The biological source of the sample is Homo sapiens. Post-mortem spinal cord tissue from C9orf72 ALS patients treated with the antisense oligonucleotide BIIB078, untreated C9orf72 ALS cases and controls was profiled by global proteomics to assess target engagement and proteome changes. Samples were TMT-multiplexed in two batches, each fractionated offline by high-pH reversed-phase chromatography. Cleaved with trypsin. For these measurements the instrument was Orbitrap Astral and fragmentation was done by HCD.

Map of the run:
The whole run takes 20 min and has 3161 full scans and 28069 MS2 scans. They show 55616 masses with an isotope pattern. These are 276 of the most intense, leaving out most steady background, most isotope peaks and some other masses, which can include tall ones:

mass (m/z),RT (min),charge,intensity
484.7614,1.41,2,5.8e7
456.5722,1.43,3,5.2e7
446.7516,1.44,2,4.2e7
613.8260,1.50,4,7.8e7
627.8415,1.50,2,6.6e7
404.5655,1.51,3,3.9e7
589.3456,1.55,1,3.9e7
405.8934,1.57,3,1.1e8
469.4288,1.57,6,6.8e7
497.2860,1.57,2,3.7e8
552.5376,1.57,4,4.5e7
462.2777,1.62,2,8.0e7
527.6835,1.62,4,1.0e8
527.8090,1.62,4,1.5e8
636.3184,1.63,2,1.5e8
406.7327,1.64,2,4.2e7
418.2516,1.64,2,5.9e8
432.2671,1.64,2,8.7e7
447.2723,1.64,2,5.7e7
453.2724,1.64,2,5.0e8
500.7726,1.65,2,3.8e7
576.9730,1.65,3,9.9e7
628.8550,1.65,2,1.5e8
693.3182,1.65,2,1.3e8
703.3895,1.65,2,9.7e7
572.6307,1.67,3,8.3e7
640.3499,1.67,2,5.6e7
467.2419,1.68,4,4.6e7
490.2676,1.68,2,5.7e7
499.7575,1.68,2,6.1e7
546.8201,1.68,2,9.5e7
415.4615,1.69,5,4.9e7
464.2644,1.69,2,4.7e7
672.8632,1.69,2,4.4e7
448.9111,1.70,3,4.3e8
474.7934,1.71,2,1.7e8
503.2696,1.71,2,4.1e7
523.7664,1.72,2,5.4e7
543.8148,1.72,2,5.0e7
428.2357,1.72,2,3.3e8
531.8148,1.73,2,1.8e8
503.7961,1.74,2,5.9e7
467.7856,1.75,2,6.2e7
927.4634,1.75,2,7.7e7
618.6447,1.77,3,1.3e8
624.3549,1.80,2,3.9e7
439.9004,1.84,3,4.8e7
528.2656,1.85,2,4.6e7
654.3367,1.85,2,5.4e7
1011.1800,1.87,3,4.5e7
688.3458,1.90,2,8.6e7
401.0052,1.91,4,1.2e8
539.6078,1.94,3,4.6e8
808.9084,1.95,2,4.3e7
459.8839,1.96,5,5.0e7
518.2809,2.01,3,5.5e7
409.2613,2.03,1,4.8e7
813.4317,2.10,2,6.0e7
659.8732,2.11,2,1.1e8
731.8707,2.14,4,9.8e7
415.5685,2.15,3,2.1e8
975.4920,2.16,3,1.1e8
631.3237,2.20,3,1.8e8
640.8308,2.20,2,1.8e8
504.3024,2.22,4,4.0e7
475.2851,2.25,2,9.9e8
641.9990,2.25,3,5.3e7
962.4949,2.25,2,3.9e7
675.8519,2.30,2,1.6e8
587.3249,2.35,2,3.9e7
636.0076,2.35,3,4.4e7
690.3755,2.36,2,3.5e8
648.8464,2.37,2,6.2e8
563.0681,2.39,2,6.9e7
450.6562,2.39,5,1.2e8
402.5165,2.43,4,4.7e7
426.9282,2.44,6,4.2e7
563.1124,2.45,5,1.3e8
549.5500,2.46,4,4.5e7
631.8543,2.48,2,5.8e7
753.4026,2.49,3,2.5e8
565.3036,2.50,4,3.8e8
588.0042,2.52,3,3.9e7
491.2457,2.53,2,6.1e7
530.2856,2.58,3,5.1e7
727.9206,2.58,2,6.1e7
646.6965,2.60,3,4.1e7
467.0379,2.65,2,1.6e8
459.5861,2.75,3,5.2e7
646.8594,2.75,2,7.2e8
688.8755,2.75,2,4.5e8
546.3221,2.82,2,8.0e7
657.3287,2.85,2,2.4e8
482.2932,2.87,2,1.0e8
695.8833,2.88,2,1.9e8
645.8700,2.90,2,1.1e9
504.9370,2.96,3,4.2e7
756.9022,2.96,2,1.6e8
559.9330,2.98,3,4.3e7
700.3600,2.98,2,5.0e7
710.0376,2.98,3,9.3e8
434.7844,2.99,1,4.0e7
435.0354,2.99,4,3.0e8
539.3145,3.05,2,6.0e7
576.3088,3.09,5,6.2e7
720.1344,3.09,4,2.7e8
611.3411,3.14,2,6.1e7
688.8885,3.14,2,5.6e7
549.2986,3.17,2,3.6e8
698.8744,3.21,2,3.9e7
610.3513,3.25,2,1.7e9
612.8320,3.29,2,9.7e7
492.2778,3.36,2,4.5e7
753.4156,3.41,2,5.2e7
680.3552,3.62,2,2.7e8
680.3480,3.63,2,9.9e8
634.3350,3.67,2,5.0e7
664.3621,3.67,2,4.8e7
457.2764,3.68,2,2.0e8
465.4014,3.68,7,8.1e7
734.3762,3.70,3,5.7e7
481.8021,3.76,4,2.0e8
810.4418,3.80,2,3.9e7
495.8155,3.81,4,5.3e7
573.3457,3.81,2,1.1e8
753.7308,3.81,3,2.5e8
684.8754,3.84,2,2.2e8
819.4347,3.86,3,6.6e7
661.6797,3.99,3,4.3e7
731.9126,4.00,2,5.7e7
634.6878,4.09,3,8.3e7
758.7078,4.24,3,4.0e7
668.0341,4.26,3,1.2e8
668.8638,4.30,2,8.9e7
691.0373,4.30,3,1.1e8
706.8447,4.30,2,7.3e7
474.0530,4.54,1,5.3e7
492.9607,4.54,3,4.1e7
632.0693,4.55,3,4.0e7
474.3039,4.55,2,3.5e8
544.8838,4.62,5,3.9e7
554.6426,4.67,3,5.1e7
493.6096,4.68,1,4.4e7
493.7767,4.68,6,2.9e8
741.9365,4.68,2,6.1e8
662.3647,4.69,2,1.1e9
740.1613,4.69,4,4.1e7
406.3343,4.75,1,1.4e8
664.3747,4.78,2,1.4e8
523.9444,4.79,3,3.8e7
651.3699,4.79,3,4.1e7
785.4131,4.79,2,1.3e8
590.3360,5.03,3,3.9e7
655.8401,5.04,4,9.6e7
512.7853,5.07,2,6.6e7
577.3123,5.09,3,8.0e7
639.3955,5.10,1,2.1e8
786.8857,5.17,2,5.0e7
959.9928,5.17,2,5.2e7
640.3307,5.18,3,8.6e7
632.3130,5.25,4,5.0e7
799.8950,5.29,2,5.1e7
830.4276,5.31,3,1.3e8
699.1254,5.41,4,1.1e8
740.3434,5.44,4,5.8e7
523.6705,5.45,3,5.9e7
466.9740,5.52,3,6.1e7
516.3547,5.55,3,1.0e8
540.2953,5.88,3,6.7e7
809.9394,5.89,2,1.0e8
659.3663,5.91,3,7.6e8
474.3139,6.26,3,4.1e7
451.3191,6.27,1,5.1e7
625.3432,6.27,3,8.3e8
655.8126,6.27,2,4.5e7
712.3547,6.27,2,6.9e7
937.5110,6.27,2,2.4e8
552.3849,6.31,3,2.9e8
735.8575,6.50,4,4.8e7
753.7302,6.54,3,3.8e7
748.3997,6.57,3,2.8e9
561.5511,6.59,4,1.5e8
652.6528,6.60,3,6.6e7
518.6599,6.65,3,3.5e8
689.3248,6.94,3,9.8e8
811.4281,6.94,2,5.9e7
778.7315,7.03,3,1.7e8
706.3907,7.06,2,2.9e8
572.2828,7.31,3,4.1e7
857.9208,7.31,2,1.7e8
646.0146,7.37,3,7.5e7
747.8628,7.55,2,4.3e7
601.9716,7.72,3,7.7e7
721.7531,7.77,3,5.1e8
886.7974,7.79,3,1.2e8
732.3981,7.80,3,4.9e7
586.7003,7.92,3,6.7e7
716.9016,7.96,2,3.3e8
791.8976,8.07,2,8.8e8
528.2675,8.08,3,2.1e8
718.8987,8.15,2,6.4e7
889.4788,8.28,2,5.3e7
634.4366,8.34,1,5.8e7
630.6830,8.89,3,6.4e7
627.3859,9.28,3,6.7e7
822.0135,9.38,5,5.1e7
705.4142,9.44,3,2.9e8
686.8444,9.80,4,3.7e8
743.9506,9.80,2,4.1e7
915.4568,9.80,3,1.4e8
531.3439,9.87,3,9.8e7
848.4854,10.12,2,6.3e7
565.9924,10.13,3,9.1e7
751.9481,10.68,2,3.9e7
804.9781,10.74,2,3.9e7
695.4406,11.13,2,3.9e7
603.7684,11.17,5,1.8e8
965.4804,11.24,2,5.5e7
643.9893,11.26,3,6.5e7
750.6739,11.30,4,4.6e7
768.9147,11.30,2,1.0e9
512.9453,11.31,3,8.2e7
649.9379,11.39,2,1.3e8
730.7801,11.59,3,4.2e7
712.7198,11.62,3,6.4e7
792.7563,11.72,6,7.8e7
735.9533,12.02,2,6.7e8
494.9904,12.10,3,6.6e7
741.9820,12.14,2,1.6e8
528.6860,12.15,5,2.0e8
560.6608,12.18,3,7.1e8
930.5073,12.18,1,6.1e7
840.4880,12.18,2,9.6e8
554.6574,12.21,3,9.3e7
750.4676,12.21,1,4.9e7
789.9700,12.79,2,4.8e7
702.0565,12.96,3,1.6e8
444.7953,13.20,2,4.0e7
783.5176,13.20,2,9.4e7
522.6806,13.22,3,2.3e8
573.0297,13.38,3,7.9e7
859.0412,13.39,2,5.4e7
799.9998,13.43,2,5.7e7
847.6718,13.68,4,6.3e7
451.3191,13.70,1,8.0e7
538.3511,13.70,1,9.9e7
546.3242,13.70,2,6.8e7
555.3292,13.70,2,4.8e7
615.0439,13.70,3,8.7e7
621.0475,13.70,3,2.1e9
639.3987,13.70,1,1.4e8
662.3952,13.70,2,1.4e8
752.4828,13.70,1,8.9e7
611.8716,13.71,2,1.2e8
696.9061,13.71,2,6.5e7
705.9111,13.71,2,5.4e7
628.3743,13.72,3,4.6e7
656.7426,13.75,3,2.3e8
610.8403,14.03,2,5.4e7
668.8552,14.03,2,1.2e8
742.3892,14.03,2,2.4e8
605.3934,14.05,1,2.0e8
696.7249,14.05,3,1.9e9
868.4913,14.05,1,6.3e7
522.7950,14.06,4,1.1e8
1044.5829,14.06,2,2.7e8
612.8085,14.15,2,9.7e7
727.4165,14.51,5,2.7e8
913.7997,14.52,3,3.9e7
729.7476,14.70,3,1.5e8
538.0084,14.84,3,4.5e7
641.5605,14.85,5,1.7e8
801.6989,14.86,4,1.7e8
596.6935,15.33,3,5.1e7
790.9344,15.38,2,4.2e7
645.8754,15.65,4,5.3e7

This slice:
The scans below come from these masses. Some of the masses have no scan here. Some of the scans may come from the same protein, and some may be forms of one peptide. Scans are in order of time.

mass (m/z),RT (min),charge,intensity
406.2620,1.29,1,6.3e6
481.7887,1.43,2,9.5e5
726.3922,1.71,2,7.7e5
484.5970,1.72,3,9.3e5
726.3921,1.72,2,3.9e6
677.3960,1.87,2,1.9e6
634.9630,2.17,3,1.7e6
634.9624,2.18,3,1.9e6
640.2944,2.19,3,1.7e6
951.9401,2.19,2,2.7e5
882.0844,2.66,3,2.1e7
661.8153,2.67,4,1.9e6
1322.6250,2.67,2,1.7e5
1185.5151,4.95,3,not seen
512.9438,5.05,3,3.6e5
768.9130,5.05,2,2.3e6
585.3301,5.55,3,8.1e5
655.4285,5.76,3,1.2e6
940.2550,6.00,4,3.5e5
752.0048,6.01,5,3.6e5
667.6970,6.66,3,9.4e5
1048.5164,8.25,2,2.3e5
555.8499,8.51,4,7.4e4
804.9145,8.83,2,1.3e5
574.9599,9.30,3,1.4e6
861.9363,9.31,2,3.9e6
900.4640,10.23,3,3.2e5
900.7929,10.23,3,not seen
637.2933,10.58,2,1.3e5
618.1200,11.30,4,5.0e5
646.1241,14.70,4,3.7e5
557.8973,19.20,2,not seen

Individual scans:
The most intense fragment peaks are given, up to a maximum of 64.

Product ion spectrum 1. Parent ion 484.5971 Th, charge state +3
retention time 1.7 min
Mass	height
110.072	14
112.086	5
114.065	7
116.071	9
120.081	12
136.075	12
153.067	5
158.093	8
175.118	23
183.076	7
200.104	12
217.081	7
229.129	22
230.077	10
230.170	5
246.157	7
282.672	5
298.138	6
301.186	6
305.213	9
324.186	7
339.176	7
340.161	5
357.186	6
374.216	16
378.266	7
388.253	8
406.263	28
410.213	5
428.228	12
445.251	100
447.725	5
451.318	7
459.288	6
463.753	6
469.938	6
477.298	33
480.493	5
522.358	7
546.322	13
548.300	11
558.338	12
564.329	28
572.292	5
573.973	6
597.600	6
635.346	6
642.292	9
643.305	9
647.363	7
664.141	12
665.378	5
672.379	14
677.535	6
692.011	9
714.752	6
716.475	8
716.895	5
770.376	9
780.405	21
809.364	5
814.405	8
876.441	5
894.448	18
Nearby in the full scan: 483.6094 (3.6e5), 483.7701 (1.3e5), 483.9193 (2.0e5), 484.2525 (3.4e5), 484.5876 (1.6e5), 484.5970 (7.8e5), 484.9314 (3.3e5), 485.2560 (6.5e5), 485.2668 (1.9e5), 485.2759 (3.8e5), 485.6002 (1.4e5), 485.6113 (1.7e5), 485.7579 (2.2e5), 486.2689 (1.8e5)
Peaks accounted for: {"175.118": "y1", "246.157": "y2", "374.216": "y3", "445.251": "y4", "558.338": "y5", "672.379": "y6", "406.263": "b1", "477.298": "b2", "564.329": "b3", "665.378": "b4", "780.405": "b5", "894.448": "b6", "158.093": "y1-NH3", "229.129": "y2-NH3", "357.186": "y3-NH3", "428.228": "y4-NH3", "770.376": "y7-NH3", "459.288": "b2-H2O", "546.322": "b3-H2O", "647.363": "b4-H2O", "876.441": "b6-H2O", "378.266": "a1", "200.104": "internal AQ", "217.081": "internal TN(+0.98)", "230.077": "internal N(+0.98)N", "112.086": "immonium R-NH3", "305.213": "whole tag"}
Peptide matches:
- (+304.21)-TASTN(+0.98)NIAQAR, 98%

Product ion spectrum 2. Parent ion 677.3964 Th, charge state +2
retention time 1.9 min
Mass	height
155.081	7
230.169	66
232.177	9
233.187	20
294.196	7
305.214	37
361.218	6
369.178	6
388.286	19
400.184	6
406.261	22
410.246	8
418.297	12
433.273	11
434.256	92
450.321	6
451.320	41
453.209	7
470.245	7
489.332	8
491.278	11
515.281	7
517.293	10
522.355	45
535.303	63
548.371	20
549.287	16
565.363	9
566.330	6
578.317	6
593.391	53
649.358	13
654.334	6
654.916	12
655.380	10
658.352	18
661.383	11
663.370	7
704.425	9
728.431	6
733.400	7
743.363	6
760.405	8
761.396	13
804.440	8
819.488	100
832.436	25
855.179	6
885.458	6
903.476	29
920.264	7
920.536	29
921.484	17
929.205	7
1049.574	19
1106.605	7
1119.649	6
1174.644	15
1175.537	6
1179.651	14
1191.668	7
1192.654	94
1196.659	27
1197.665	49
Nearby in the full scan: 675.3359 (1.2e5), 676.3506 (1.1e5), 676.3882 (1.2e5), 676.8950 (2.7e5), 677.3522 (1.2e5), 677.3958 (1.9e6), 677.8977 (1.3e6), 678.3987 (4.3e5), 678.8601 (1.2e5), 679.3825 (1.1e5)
Peaks accounted for: -
Peptide matches: unknown

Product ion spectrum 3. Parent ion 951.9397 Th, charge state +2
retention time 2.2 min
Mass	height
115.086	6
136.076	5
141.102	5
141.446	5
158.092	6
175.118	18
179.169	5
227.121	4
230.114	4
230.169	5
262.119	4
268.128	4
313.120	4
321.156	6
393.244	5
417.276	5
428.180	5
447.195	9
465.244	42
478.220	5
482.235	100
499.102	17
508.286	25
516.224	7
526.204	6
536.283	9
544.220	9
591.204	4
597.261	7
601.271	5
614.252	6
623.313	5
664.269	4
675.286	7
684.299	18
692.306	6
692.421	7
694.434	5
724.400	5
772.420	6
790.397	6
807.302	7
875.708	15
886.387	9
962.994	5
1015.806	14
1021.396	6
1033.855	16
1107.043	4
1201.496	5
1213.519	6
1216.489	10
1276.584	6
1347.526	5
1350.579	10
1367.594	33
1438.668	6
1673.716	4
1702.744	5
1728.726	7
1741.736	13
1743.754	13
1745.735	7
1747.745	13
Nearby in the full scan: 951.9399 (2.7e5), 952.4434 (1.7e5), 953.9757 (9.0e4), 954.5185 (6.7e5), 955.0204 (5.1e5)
Peaks accounted for: {"175.118": "y1", "482.235": "y4", "597.261": "y5", "1213.519": "y10", "1367.594": "y12", "684.299": "y12++", "465.244": "b1", "536.283": "b2", "158.092": "y1-NH3", "321.156": "y2-NH3", "1350.579": "y12-NH3", "508.286": "a2", "516.224": "internal C(+57.02)QNL", "544.220": "internal PGTC(+57.02)Q", "136.076": "immonium Y"}
Peptide matches:
- (+304.21)-C(+57.02)APGTC(+57.02)QNLDGSYR, 90%

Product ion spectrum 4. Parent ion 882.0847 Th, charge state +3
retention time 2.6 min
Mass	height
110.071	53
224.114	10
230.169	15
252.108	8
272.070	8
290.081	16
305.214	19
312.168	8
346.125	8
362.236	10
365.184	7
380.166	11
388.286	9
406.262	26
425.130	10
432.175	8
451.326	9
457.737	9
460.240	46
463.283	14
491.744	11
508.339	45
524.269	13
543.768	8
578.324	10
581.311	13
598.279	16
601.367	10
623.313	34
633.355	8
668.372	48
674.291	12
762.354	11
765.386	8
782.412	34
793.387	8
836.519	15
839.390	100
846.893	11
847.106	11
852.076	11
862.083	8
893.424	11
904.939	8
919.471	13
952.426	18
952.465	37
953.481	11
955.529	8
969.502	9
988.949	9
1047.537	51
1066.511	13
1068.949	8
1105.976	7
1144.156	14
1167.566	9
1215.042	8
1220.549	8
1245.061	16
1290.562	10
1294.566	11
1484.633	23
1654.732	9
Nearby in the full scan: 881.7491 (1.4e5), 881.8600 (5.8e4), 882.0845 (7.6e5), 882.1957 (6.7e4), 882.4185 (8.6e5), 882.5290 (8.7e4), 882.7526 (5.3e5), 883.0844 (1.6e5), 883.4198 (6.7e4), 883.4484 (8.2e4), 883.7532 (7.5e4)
Peaks accounted for: {"451.326": "y1", "508.339": "y2", "668.372": "y3", "782.412": "y4", "919.471": "y5", "460.240": "y5++", "1047.537": "y7", "524.269": "y7++", "846.893": "y12++", "406.262": "b1", "463.283": "b2", "623.313": "b3", "839.390": "b5", "952.465": "b6", "1066.511": "b7", "1484.633": "b10", "1654.732": "b12", "988.949": "b15++", "1068.949": "b16++", "765.386": "y4-NH3", "952.426": "y14-NH3++", "224.114": "internal HN-CO", "252.108": "internal HN", "272.070": "internal EC(+57.02)-H2O", "290.081": "internal EC(+57.02)", "380.166": "internal GAHN", "110.071": "immonium H", "305.214": "whole tag"}
Peptide matches:
- (+304.21)-TGC(+57.02)TDINEC(+57.02)EIGAHNC(+57.02)GK(+304.21), 99%

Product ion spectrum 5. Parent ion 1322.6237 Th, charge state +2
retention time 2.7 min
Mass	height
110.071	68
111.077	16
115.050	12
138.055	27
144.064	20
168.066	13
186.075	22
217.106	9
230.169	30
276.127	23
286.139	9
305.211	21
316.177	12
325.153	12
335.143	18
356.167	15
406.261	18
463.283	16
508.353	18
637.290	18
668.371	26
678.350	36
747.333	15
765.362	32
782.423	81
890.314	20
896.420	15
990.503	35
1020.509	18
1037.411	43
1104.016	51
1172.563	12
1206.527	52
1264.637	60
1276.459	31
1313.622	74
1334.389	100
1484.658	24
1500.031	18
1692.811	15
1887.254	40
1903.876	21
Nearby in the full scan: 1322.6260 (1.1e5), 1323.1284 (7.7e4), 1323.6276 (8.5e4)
Same neutral mass as scan 4, in a different charge state and at about the same time. The peaks in common include scan 4's b1, b2, b10, y3 and y4.
Peaks accounted for: {"668.371": "y3", "782.423": "y4", "990.503": "y6", "406.261": "b1", "463.283": "b2", "1484.658": "b10", "1903.876": "y14-NH3", "1313.622": "precursor-H2O++", "110.071": "immonium H", "305.211": "whole tag"}
Peptide matches:
- (+304.21)-TGC(+57.02)TDINEC(+57.02)EIGAHNC(+57.02)GK(+304.21), 90%

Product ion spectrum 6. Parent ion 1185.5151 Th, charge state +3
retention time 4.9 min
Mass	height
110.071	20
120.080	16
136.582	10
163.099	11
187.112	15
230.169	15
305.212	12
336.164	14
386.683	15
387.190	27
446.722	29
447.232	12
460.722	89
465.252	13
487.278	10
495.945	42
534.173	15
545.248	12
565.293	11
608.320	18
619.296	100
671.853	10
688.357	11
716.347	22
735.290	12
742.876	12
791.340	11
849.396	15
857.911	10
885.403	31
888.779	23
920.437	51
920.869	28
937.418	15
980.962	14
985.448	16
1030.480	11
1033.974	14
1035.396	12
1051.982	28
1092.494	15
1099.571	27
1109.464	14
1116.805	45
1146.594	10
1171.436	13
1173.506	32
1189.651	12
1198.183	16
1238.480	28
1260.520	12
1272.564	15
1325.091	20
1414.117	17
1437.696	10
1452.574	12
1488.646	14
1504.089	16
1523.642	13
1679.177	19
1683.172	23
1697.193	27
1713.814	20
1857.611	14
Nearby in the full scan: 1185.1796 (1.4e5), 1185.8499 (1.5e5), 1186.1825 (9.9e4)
Peaks accounted for: {"619.296": "y5", "791.340": "y7", "1109.464": "y10", "1238.480": "y11", "1452.574": "y13", "920.869": "y16++", "1035.396": "y18++", "465.252": "b1", "716.347": "b3", "387.190": "b4++", "920.437": "b5", "460.722": "b5++", "1146.594": "b7", "742.876": "b10++", "1713.814": "b12", "937.418": "b13++", "545.248": "y4-NH3", "565.293": "b7-NH3++", "608.320": "b8-H2O++", "985.448": "b14-NH3++", "1092.494": "b16-NH3++", "688.357": "a3", "110.071": "immonium H", "120.080": "immonium F", "305.212": "whole tag"}
Peptide matches:
- (+304.21)-C(+57.02)NHGFILSHNNDC(+57.02)IDVDEC(+57.02)ASGN(+0.98)GNLC(+57.02)R isolated at M+1, 75%
- other, 25%

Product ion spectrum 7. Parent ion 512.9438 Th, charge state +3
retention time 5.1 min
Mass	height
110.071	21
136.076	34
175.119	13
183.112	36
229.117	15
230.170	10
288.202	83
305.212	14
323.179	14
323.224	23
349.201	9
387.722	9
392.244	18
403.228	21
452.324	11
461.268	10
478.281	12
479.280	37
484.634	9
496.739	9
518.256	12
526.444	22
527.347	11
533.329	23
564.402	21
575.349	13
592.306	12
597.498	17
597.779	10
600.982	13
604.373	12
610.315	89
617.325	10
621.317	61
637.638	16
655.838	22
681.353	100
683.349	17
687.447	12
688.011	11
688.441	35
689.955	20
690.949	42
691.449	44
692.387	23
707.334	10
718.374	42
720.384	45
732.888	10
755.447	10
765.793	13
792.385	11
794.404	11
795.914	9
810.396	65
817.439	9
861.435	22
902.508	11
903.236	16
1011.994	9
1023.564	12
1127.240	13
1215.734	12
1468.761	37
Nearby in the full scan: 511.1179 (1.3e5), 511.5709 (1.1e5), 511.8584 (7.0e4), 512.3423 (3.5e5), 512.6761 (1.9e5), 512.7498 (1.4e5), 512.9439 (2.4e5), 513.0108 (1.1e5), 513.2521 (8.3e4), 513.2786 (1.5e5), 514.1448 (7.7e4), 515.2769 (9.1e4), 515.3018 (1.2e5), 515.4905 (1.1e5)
Peaks accounted for: {"175.119": "y1", "288.202": "y2", "403.228": "y3", "518.256": "y4", "617.325": "y5", "718.374": "y6", "817.439": "y7", "392.244": "b1", "621.317": "b4", "720.384": "b5", "692.387": "a5", "305.212": "whole tag"}
Peptide matches:
- (+304.21)-SGDGVVTVDDLR, 99%

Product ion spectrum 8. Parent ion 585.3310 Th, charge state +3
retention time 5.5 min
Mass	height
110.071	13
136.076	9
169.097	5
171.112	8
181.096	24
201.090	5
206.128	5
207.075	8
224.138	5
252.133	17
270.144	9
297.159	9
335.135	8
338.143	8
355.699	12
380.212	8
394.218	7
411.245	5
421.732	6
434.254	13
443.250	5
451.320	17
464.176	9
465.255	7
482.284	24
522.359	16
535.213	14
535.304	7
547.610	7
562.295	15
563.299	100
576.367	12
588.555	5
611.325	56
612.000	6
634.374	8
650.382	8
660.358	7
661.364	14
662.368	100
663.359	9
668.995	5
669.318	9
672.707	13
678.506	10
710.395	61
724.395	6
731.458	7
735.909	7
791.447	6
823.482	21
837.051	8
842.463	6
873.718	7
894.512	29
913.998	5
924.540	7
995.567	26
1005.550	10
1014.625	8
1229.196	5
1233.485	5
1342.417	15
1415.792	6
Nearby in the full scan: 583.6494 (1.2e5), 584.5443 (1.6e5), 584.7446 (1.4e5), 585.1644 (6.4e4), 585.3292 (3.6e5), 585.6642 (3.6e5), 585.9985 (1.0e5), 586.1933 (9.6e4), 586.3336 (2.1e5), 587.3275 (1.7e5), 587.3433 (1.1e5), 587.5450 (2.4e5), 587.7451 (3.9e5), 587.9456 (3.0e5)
Peaks accounted for: {"411.245": "y3", "206.128": "y3++", "482.284": "y4", "611.325": "y5", "710.395": "y6", "355.699": "y6++", "823.482": "y7", "894.512": "y8", "995.567": "y9", "434.254": "b1", "563.299": "b2", "662.368": "b3", "394.218": "y3-NH3", "465.255": "y4-NH3", "297.159": "y5-H2O++", "842.463": "b5-H2O", "535.304": "a2", "634.374": "a3", "252.133": "internal PTA-H2O", "270.144": "internal PTA", "338.143": "internal EAH", "110.071": "immonium H"}
Peptide matches:
- (+304.21)-EEVPTALVEAHVR, 99%

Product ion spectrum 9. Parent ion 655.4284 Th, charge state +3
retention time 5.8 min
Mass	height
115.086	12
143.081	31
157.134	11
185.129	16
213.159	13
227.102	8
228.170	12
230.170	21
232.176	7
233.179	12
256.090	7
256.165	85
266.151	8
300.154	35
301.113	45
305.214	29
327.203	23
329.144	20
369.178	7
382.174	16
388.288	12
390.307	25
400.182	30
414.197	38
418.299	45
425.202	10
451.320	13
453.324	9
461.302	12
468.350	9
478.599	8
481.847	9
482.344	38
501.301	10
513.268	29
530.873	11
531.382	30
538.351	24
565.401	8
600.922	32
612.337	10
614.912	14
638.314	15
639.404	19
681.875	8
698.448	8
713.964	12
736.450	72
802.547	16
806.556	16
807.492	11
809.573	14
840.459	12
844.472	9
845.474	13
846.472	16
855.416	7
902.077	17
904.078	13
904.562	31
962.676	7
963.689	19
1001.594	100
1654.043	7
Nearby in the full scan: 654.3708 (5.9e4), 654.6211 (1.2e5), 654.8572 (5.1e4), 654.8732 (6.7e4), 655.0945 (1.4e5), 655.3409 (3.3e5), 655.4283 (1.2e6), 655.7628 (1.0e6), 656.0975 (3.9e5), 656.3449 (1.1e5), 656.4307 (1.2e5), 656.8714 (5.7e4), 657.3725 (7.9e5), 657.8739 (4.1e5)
Peaks accounted for: {"451.320": "y1", "538.351": "y2", "639.404": "y3", "736.450": "y4", "807.492": "y5", "1001.594": "y7", "501.301": "y7++", "418.299": "b1", "531.382": "b2", "963.689": "b3", "482.344": "b3++", "530.873": "b4++", "614.912": "b6++", "713.964": "b8++", "390.307": "a1", "266.151": "internal PPA", "698.448": "internal K(+304.21)PPA", "305.214": "whole tag"}
Peptide matches:
- (+304.21)-LIK(+304.21)PPAPTSK(+304.21), 99%

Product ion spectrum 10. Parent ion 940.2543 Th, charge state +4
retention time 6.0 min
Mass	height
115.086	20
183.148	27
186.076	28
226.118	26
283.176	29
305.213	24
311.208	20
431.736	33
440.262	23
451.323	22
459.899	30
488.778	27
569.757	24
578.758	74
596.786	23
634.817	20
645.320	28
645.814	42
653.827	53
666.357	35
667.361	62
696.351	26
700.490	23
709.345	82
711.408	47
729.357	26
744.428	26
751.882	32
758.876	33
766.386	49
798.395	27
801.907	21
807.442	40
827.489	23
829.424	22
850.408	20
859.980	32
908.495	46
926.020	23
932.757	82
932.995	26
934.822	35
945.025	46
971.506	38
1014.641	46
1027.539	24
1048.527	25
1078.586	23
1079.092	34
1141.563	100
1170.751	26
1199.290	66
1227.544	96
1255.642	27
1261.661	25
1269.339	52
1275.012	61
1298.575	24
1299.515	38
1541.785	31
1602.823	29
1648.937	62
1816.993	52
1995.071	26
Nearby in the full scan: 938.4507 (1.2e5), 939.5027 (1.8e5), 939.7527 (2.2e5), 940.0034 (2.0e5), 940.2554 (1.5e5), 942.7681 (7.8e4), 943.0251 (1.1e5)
Peaks accounted for: {"440.262": "y4", "666.357": "y6", "711.408": "y10++", "859.980": "y13++", "908.495": "y14++", "1048.527": "b6", "596.786": "b8++", "645.320": "b9++", "709.345": "b10++", "305.213": "whole tag", "667.361": "y6 iso1"}
Peptide matches:
- (+304.21)-REEAEESGPQLAPLGAPAPEPK(+304.21)PEPEPPAR isolated at M+3, 90%

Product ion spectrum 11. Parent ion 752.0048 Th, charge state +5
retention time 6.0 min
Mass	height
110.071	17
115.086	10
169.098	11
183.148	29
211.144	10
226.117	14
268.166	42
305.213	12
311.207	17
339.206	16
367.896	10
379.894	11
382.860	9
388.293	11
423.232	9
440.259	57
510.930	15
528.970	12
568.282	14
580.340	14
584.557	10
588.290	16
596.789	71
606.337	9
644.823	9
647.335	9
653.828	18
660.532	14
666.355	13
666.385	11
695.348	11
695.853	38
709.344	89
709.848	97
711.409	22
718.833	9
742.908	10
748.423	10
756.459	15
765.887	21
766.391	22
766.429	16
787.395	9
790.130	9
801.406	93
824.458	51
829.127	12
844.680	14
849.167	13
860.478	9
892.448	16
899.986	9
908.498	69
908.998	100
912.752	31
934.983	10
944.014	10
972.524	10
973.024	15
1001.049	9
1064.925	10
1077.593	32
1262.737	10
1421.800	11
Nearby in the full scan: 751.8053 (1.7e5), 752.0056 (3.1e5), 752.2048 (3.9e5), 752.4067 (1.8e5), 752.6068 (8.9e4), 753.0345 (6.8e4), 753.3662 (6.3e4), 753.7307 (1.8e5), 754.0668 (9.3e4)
Peaks accounted for: {"440.259": "y4", "666.355": "y6", "892.448": "y8", "1421.800": "y10", "711.409": "y10++", "824.458": "y12++", "908.498": "y14++", "944.014": "y15++", "972.524": "y16++", "1077.593": "y18++", "568.282": "b7++", "596.789": "b8++", "709.344": "b10++", "765.887": "b11++", "801.406": "b12++", "934.983": "b15++", "423.232": "y4-NH3", "899.986": "y14-NH3++", "169.098": "internal AP", "183.148": "internal PL-CO", "211.144": "internal PL", "226.117": "internal PQ", "268.166": "internal PLG", "756.459": "internal PEPK(+304.21)", "305.213": "whole tag", "709.848": "b10++ iso1", "766.391": "b11++ iso1", "908.998": "y14++ iso1", "973.024": "y16++ iso1"}
Peptide matches:
- (+304.21)-REEAEESGPQLAPLGAPAPEPK(+304.21)PEPEPPAR isolated at M+1, 90%

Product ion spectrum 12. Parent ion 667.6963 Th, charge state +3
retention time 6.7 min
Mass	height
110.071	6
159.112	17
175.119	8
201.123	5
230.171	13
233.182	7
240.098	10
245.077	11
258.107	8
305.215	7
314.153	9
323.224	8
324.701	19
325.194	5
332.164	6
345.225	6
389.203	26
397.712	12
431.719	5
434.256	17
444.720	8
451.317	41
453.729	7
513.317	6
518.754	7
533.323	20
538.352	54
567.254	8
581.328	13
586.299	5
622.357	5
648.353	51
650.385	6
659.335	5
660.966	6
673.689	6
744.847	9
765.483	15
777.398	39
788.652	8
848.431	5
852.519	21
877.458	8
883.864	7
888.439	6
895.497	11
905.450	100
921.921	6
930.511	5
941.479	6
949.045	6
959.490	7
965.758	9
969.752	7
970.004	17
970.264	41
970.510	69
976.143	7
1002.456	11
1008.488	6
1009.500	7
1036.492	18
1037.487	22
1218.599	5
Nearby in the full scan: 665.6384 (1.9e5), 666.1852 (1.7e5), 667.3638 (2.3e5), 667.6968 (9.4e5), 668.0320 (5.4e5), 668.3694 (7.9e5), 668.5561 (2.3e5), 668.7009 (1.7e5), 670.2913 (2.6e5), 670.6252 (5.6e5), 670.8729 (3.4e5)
Peaks accounted for: {"451.317": "y1", "538.352": "y2", "765.483": "y4", "852.519": "y5", "434.256": "b1", "533.323": "b2", "648.353": "b3", "777.398": "b4", "905.450": "b5", "1036.492": "b6", "324.701": "y3-H2O++", "325.194": "y3-NH3++", "888.439": "b5-NH3", "1218.599": "b8-H2O", "877.458": "a5", "201.123": "internal LS", "240.098": "internal EQ-H2O", "245.077": "internal DE", "258.107": "internal EQ", "314.153": "internal MLS-H2O", "332.164": "internal MLS", "305.215": "whole tag", "1037.487": "b6 iso1"}
Peptide matches:
- (+304.21)-EVDEQMLSVQSK(+304.21), 99%

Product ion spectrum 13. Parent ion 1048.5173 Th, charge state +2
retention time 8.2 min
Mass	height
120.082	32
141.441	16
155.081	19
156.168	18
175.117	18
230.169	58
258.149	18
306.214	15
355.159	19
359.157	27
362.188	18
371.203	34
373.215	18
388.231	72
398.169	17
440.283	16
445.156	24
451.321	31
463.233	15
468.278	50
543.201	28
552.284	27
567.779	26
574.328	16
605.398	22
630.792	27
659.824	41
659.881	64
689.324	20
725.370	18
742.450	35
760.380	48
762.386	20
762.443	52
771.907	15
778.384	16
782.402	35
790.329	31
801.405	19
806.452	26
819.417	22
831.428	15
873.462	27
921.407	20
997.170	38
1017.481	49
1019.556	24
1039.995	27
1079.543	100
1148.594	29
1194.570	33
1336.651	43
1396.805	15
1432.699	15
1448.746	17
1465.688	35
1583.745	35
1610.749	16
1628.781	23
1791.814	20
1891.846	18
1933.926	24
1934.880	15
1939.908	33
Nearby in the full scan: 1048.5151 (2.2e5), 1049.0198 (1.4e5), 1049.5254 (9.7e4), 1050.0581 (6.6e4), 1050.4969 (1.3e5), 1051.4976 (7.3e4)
Peaks accounted for: {"175.117": "y1", "388.231": "y3", "778.384": "y6", "1079.543": "y9", "1194.570": "y10", "1336.651": "y12", "1465.688": "y13", "1628.781": "y14", "468.278": "b1", "760.380": "b3", "831.428": "b4", "1017.481": "b6", "371.203": "y3-NH3", "659.824": "y12-H2O++", "1610.749": "y14-H2O", "440.283": "a1", "1039.995": "precursor-NH3++", "359.157": "internal AADT", "120.082": "immonium F"}
Peptide matches:
- (+304.21)-YYEAADTVTQFDNVR, 99%

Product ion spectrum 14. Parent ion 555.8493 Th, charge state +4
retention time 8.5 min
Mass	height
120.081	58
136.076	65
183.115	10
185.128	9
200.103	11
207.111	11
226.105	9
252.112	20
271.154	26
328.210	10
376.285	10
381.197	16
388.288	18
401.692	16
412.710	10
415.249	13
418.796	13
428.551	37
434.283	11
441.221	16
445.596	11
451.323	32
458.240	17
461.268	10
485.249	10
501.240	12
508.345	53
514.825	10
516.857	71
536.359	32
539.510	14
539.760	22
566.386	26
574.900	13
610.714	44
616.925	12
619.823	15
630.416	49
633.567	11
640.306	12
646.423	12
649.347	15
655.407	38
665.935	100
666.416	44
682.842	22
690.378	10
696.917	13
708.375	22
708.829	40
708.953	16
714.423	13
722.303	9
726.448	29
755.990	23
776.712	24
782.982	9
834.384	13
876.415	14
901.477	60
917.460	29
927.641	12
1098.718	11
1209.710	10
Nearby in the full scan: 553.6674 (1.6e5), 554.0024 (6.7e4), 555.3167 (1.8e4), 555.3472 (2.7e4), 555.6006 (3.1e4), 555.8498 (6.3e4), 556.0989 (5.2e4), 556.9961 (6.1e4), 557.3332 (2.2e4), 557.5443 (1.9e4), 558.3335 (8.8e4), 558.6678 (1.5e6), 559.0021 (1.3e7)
Peaks accounted for: {"451.323": "y1", "508.345": "y2", "655.407": "y3", "328.210": "y3++", "726.448": "y4", "418.796": "b2++", "516.857": "b4++", "566.386": "b5++", "630.416": "b6++", "665.935": "b7++", "782.982": "b9++", "120.081": "immonium F", "136.076": "immonium Y"}
Peptide matches:
- (+304.21)-K(+304.21)VPVVQAYAFGK(+304.21) isolated at M+1, 99%

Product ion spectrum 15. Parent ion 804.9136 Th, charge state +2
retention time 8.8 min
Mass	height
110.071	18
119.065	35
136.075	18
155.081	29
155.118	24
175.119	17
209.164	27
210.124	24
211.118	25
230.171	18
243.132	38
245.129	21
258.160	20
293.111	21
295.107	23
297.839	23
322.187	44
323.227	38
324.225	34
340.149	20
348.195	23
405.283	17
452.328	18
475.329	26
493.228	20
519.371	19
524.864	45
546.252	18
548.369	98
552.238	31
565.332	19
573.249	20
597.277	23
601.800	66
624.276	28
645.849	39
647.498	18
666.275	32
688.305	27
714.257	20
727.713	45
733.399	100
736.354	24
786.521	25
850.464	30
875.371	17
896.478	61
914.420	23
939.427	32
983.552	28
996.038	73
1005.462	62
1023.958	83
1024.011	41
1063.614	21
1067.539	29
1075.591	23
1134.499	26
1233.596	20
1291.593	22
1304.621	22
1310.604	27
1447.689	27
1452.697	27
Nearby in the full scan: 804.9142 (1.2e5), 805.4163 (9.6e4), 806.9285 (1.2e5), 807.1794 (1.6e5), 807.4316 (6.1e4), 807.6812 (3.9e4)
Peaks accounted for: {"175.119": "y1", "322.187": "y2", "1005.462": "y7", "1134.499": "y8", "1233.596": "y9", "475.329": "b2", "733.399": "b4", "896.478": "b5", "597.277": "y4-NH3", "136.075": "immonium Y"}
Peptide matches:
- (+304.21)-AVEEYVYEFR, 99%

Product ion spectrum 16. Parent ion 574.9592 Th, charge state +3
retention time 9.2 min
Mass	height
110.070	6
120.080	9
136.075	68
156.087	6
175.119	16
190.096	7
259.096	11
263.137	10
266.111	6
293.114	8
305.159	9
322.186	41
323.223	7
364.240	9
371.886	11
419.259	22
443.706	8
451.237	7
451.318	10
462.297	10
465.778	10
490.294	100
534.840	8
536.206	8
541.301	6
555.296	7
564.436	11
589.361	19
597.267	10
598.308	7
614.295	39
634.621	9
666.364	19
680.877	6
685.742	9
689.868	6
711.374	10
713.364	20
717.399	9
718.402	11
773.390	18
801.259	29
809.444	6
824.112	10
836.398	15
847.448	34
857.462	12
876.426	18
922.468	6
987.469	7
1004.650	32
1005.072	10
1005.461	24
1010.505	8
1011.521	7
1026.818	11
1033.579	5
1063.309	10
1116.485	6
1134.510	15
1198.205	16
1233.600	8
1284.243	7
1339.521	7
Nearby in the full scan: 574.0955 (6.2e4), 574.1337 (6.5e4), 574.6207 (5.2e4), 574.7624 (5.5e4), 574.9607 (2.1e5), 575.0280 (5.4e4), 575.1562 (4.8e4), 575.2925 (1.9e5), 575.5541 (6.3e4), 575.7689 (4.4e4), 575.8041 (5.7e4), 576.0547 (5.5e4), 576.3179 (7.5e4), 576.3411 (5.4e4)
Relative to scan 15, this peptide measures about 114.04 Da heavier. The peaks in common include that scan's y1, y2, y7, y8 and y9. Moved by the same mass: that scan's b2 to 589.361 (b3 here), b4 to 847.448 (b5 here), b5 to 1010.505 (b6 here).
Peaks accounted for: {"175.119": "y1", "322.186": "y2", "451.237": "y3", "614.295": "y4", "713.364": "y5", "876.426": "y6", "1005.461": "y7", "1134.510": "y8", "1233.600": "y9", "419.259": "b1", "490.294": "b2", "589.361": "b3", "718.402": "b4", "847.448": "b5", "1010.505": "b6", "305.159": "y2-NH3", "597.267": "y4-NH3", "987.469": "y7-H2O", "1116.485": "y8-H2O", "462.297": "a2", "263.137": "internal YV", "293.114": "internal EY", "120.080": "immonium F", "136.075": "immonium Y"}
Peptide matches:
- (+304.21)-NAVEEYVYEFR, 99%

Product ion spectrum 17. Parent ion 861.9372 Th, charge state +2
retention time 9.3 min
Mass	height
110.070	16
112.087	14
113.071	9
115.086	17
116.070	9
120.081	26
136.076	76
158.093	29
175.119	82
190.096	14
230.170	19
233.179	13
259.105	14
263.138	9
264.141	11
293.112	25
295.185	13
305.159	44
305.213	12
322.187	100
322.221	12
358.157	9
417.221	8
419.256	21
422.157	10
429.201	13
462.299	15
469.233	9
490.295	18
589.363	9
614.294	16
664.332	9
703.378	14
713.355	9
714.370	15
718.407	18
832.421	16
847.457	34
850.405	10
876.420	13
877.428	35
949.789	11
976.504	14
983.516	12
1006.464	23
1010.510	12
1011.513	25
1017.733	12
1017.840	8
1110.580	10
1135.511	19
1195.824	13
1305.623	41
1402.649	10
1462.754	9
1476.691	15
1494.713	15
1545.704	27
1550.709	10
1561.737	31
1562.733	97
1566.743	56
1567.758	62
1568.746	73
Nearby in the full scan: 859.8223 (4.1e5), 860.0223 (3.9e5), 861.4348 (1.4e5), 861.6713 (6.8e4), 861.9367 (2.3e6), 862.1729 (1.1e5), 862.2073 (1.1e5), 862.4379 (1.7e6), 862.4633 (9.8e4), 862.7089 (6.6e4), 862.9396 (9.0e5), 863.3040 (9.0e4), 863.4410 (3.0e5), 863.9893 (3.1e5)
Same neutral mass as scan 16, at another charge and at about the same time. Shared peaks include scan 16's b4, b5, b6, y1, y2, y4, y5 and y6.
Peaks accounted for: {"175.119": "y1", "322.187": "y2", "614.294": "y4", "713.355": "y5", "876.420": "y6", "419.256": "b1", "490.295": "b2", "589.363": "b3", "718.407": "b4", "847.457": "b5", "1010.510": "b6", "158.093": "y1-NH3", "305.159": "y2-NH3", "462.299": "a2", "422.157": "internal EEY", "112.087": "immonium R-NH3", "120.081": "immonium F", "136.076": "immonium Y", "305.213": "whole tag"}
Peptide matches:
- (+304.21)-NAVEEYVYEFR, 99%

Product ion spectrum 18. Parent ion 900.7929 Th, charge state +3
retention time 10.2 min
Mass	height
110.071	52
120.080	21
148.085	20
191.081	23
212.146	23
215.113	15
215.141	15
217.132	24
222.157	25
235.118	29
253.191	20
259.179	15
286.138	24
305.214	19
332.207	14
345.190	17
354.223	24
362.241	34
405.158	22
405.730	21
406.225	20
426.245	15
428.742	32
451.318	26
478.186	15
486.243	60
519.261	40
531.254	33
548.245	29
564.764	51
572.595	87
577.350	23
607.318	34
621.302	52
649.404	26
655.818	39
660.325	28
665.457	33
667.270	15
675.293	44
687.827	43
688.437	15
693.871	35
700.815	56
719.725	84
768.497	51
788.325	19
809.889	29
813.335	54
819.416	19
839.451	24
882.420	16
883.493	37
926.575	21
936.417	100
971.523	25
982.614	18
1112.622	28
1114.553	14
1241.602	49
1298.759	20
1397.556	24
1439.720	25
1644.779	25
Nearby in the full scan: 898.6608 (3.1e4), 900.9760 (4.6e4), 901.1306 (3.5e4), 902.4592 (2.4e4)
Peaks accounted for: {"451.318": "y1", "768.497": "y4", "926.575": "y6", "1298.759": "y9", "362.241": "b1", "839.451": "b5", "564.764": "b7++", "1241.602": "b8", "621.302": "b8++", "577.350": "a3", "405.158": "internal C(+57.02)PF", "531.254": "internal PFQGT", "110.071": "immonium H", "120.080": "immonium F", "305.214": "whole tag"}
Peptide matches:
- (+304.21)-GWGPHC(+57.02)EIC(+57.02)PFQGTVAFK(+304.21) isolated at M+1, 50%
- other, 50%

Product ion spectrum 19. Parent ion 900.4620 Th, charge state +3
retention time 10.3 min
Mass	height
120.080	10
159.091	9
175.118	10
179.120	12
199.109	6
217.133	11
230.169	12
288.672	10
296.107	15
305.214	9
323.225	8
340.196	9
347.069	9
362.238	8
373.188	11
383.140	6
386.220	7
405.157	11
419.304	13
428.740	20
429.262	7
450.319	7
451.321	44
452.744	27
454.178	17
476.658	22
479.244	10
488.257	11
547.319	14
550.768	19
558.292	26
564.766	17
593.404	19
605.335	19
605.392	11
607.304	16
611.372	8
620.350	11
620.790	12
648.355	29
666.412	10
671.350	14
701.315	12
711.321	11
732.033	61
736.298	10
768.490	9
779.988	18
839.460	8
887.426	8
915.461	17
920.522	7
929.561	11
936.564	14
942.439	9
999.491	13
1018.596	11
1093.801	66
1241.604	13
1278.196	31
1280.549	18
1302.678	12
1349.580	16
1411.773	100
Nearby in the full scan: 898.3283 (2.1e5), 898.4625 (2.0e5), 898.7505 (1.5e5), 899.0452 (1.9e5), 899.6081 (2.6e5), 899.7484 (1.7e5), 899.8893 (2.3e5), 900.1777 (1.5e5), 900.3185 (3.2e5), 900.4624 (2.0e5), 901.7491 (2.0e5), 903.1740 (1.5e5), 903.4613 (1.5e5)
Peaks accounted for: {"451.321": "y1", "768.490": "y4", "362.238": "b1", "605.335": "b3", "839.460": "b5", "999.491": "b6", "564.766": "b7++", "1241.604": "b8", "701.315": "b9++", "887.426": "b12++", "120.080": "immonium F", "159.091": "immonium W", "305.214": "whole tag"}
Peptide matches:
- (+304.21)-GWGPHC(+57.02)EIC(+57.02)PFQGTVAFK(+304.21), 99%

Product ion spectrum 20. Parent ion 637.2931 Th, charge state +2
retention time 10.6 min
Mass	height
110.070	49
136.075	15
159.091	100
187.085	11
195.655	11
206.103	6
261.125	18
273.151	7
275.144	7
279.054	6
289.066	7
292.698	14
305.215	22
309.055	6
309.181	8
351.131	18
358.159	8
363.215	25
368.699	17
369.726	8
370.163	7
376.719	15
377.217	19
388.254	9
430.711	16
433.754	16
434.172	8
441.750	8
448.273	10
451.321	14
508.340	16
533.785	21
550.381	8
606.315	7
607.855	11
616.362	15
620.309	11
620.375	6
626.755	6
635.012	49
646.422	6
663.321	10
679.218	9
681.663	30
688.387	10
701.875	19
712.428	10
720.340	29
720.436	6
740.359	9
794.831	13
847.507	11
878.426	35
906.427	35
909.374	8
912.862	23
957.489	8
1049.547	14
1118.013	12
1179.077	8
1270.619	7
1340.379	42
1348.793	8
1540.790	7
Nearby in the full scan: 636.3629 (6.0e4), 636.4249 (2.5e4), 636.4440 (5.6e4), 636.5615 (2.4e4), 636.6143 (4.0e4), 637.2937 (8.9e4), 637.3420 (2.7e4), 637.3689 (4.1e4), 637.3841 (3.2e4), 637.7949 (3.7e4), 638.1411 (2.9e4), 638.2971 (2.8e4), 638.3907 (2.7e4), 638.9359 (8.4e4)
Peaks accounted for: {"606.315": "b3", "663.321": "b4", "720.340": "b5", "906.427": "b6", "136.075": "immonium Y", "159.091": "immonium W", "305.215": "whole tag"}
Peptide matches:
- (+304.21)-EDGGGWWY, 40%
- other, 60%

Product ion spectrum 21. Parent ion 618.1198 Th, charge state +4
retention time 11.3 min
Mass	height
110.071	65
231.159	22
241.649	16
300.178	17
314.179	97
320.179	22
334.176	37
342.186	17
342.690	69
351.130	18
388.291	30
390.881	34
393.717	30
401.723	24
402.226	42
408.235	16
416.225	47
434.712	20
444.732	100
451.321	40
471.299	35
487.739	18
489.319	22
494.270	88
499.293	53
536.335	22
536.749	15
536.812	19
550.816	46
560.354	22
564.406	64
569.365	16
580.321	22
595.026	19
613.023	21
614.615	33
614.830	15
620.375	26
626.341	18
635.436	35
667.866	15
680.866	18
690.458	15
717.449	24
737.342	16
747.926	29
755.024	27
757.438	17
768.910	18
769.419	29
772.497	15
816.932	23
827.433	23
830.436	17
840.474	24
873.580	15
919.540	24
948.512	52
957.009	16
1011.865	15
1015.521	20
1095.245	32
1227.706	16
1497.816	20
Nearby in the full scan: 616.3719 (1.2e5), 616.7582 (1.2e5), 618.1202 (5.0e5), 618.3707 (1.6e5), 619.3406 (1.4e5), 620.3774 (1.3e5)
Peaks accounted for: {"451.321": "y1", "564.406": "y2", "635.436": "y3", "772.497": "y4", "499.293": "b2", "314.179": "b3++", "342.690": "b4++", "416.225": "b5++", "444.732": "b6++", "494.270": "b7++", "550.816": "b8++", "334.176": "b4-NH3++", "840.474": "b14-H2O++", "471.299": "a2", "110.071": "immonium H"}
Peptide matches:
- (+304.21)-GHQGFGVLSVILANHAIK(+304.21), 99%

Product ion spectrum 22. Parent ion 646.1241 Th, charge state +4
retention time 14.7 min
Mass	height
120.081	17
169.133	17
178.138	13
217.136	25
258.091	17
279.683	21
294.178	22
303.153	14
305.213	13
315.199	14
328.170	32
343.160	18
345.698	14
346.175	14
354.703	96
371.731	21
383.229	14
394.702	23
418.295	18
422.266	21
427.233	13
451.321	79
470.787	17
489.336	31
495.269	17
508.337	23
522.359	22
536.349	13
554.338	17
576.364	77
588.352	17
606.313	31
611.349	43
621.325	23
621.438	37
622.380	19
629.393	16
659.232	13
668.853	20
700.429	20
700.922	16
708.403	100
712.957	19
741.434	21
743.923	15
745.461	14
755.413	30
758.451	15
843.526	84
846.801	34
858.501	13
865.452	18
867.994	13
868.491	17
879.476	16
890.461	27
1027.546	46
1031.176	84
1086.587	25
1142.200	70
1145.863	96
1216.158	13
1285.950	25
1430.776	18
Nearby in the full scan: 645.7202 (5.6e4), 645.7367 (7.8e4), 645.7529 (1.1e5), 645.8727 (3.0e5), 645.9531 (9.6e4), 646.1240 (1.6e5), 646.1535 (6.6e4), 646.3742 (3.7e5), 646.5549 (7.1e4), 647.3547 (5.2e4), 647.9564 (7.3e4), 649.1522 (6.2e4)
Peaks accounted for: {"451.321": "y1", "611.349": "y2", "708.403": "y3", "354.703": "y3++", "879.476": "y5", "418.295": "b1", "489.336": "b2", "576.364": "b3", "843.526": "b6", "629.393": "b4-H2O", "346.175": "internal PFT", "120.081": "immonium F", "305.213": "whole tag"}
Peptide matches:
- (+304.21)-LASAPVPFTVLSLTGNPC(+57.02)K(+304.21) isolated at M+1, 90%

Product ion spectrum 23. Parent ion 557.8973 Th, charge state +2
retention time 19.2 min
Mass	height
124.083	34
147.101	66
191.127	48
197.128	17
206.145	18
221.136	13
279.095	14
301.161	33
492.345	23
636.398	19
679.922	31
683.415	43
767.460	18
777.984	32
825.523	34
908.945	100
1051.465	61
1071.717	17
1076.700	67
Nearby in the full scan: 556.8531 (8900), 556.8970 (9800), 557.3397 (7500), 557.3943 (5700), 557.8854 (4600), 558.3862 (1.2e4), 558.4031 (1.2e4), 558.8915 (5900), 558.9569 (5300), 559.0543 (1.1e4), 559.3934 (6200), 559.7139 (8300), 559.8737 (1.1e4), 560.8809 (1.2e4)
Peaks accounted for: -
Peptide matches: not identified

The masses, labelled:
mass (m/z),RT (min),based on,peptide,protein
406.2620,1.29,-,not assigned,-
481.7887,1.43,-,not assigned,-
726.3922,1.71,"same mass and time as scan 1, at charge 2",(+304.21)-TASTN(+0.98)NIAQAR,GNG12
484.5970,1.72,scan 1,(+304.21)-TASTN(+0.98)NIAQAR,GNG12
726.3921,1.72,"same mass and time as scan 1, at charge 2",(+304.21)-TASTN(+0.98)NIAQAR,GNG12
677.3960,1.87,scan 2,not assigned,-
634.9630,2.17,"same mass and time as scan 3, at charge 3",(+304.21)-C(+57.02)APGTC(+57.02)QNLDGSYR,FBN1
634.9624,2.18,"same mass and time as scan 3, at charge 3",(+304.21)-C(+57.02)APGTC(+57.02)QNLDGSYR,FBN1
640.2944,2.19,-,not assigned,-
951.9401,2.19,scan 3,(+304.21)-C(+57.02)APGTC(+57.02)QNLDGSYR,FBN1
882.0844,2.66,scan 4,(+304.21)-TGC(+57.02)TDINEC(+57.02)EIGAHNC(+57.02)GK(+304.21),FBN1
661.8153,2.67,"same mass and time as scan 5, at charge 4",(+304.21)-TGC(+57.02)TDINEC(+57.02)EIGAHNC(+57.02)GK(+304.21),FBN1
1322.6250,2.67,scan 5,(+304.21)-TGC(+57.02)TDINEC(+57.02)EIGAHNC(+57.02)GK(+304.21),FBN1
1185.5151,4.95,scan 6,(+304.21)-C(+57.02)NHGFILSHNNDC(+57.02)IDVDEC(+57.02)ASGN(+0.98)GNLC(+57.02)R isolated at M+1 (uncertain),"FBN1, if the peptide is right"
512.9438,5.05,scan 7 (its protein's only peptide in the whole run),(+304.21)-SGDGVVTVDDLR,CAPS (rests on one peptide)
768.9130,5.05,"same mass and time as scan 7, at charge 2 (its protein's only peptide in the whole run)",(+304.21)-SGDGVVTVDDLR,CAPS (rests on one peptide)
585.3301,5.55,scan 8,(+304.21)-EEVPTALVEAHVR,SMARCC2
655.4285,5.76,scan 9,(+304.21)-LIK(+304.21)PPAPTSK(+304.21),UBR4
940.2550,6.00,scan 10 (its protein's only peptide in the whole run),(+304.21)-REEAEESGPQLAPLGAPAPEPK(+304.21)PEPEPPAR isolated at M+3,EFHD1 (rests on one peptide)
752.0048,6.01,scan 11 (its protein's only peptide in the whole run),(+304.21)-REEAEESGPQLAPLGAPAPEPK(+304.21)PEPEPPAR isolated at M+1,EFHD1 (rests on one peptide)
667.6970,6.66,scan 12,(+304.21)-EVDEQMLSVQSK(+304.21),TUBB4A
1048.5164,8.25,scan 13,(+304.21)-YYEAADTVTQFDNVR,SMARCC2
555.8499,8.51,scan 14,(+304.21)-K(+304.21)VPVVQAYAFGK(+304.21) isolated at M+1,NT5E
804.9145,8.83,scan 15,(+304.21)-AVEEYVYEFR,HSPH1
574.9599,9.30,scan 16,(+304.21)-NAVEEYVYEFR,HSPH1
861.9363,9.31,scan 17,(+304.21)-NAVEEYVYEFR,HSPH1
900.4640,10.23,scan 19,(+304.21)-GWGPHC(+57.02)EIC(+57.02)PFQGTVAFK(+304.21),FBN1
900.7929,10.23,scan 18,(+304.21)-GWGPHC(+57.02)EIC(+57.02)PFQGTVAFK(+304.21) isolated at M+1 (uncertain),"FBN1, if the peptide is right"
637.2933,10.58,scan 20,(+304.21)-EDGGGWWY (only a guess),"FGB, if the peptide is right"
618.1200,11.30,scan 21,(+304.21)-GHQGFGVLSVILANHAIK(+304.21),UBR4
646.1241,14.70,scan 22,(+304.21)-LASAPVPFTVLSLTGNPC(+57.02)K(+304.21) isolated at M+1,UBR4
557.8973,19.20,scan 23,not assigned,-

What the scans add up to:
- Scans 3, 4, 5 and 19: 3 peptides of Fibrillin-1 (FBN1, P35555). These scans cover residues 1318-1335, 1984-1997 and 2370-2387 of its 2871 residues. Scans 6 and 18 may belong here too.
- Scans 8 and 13: 2 peptides of SWI/SNF complex subunit SMARCC2 (SMARCC2, Q8TAQ2). These scans cover residues 14-28 and 705-717 of its 1214 residues.
- Scans 9, 21 and 22: 3 peptides of E3 ubiquitin-protein ligase UBR4 (UBR4, Q5T4S7). These scans cover residues 465-482, 1945-1963 and 4023-4032 of its 5183 residues.
- Scans 15, 16 and 17: 2 peptides of Heat shock protein 105 kDa (HSPH1, Q92598). These scans cover residues 636-646 of its 858 residues.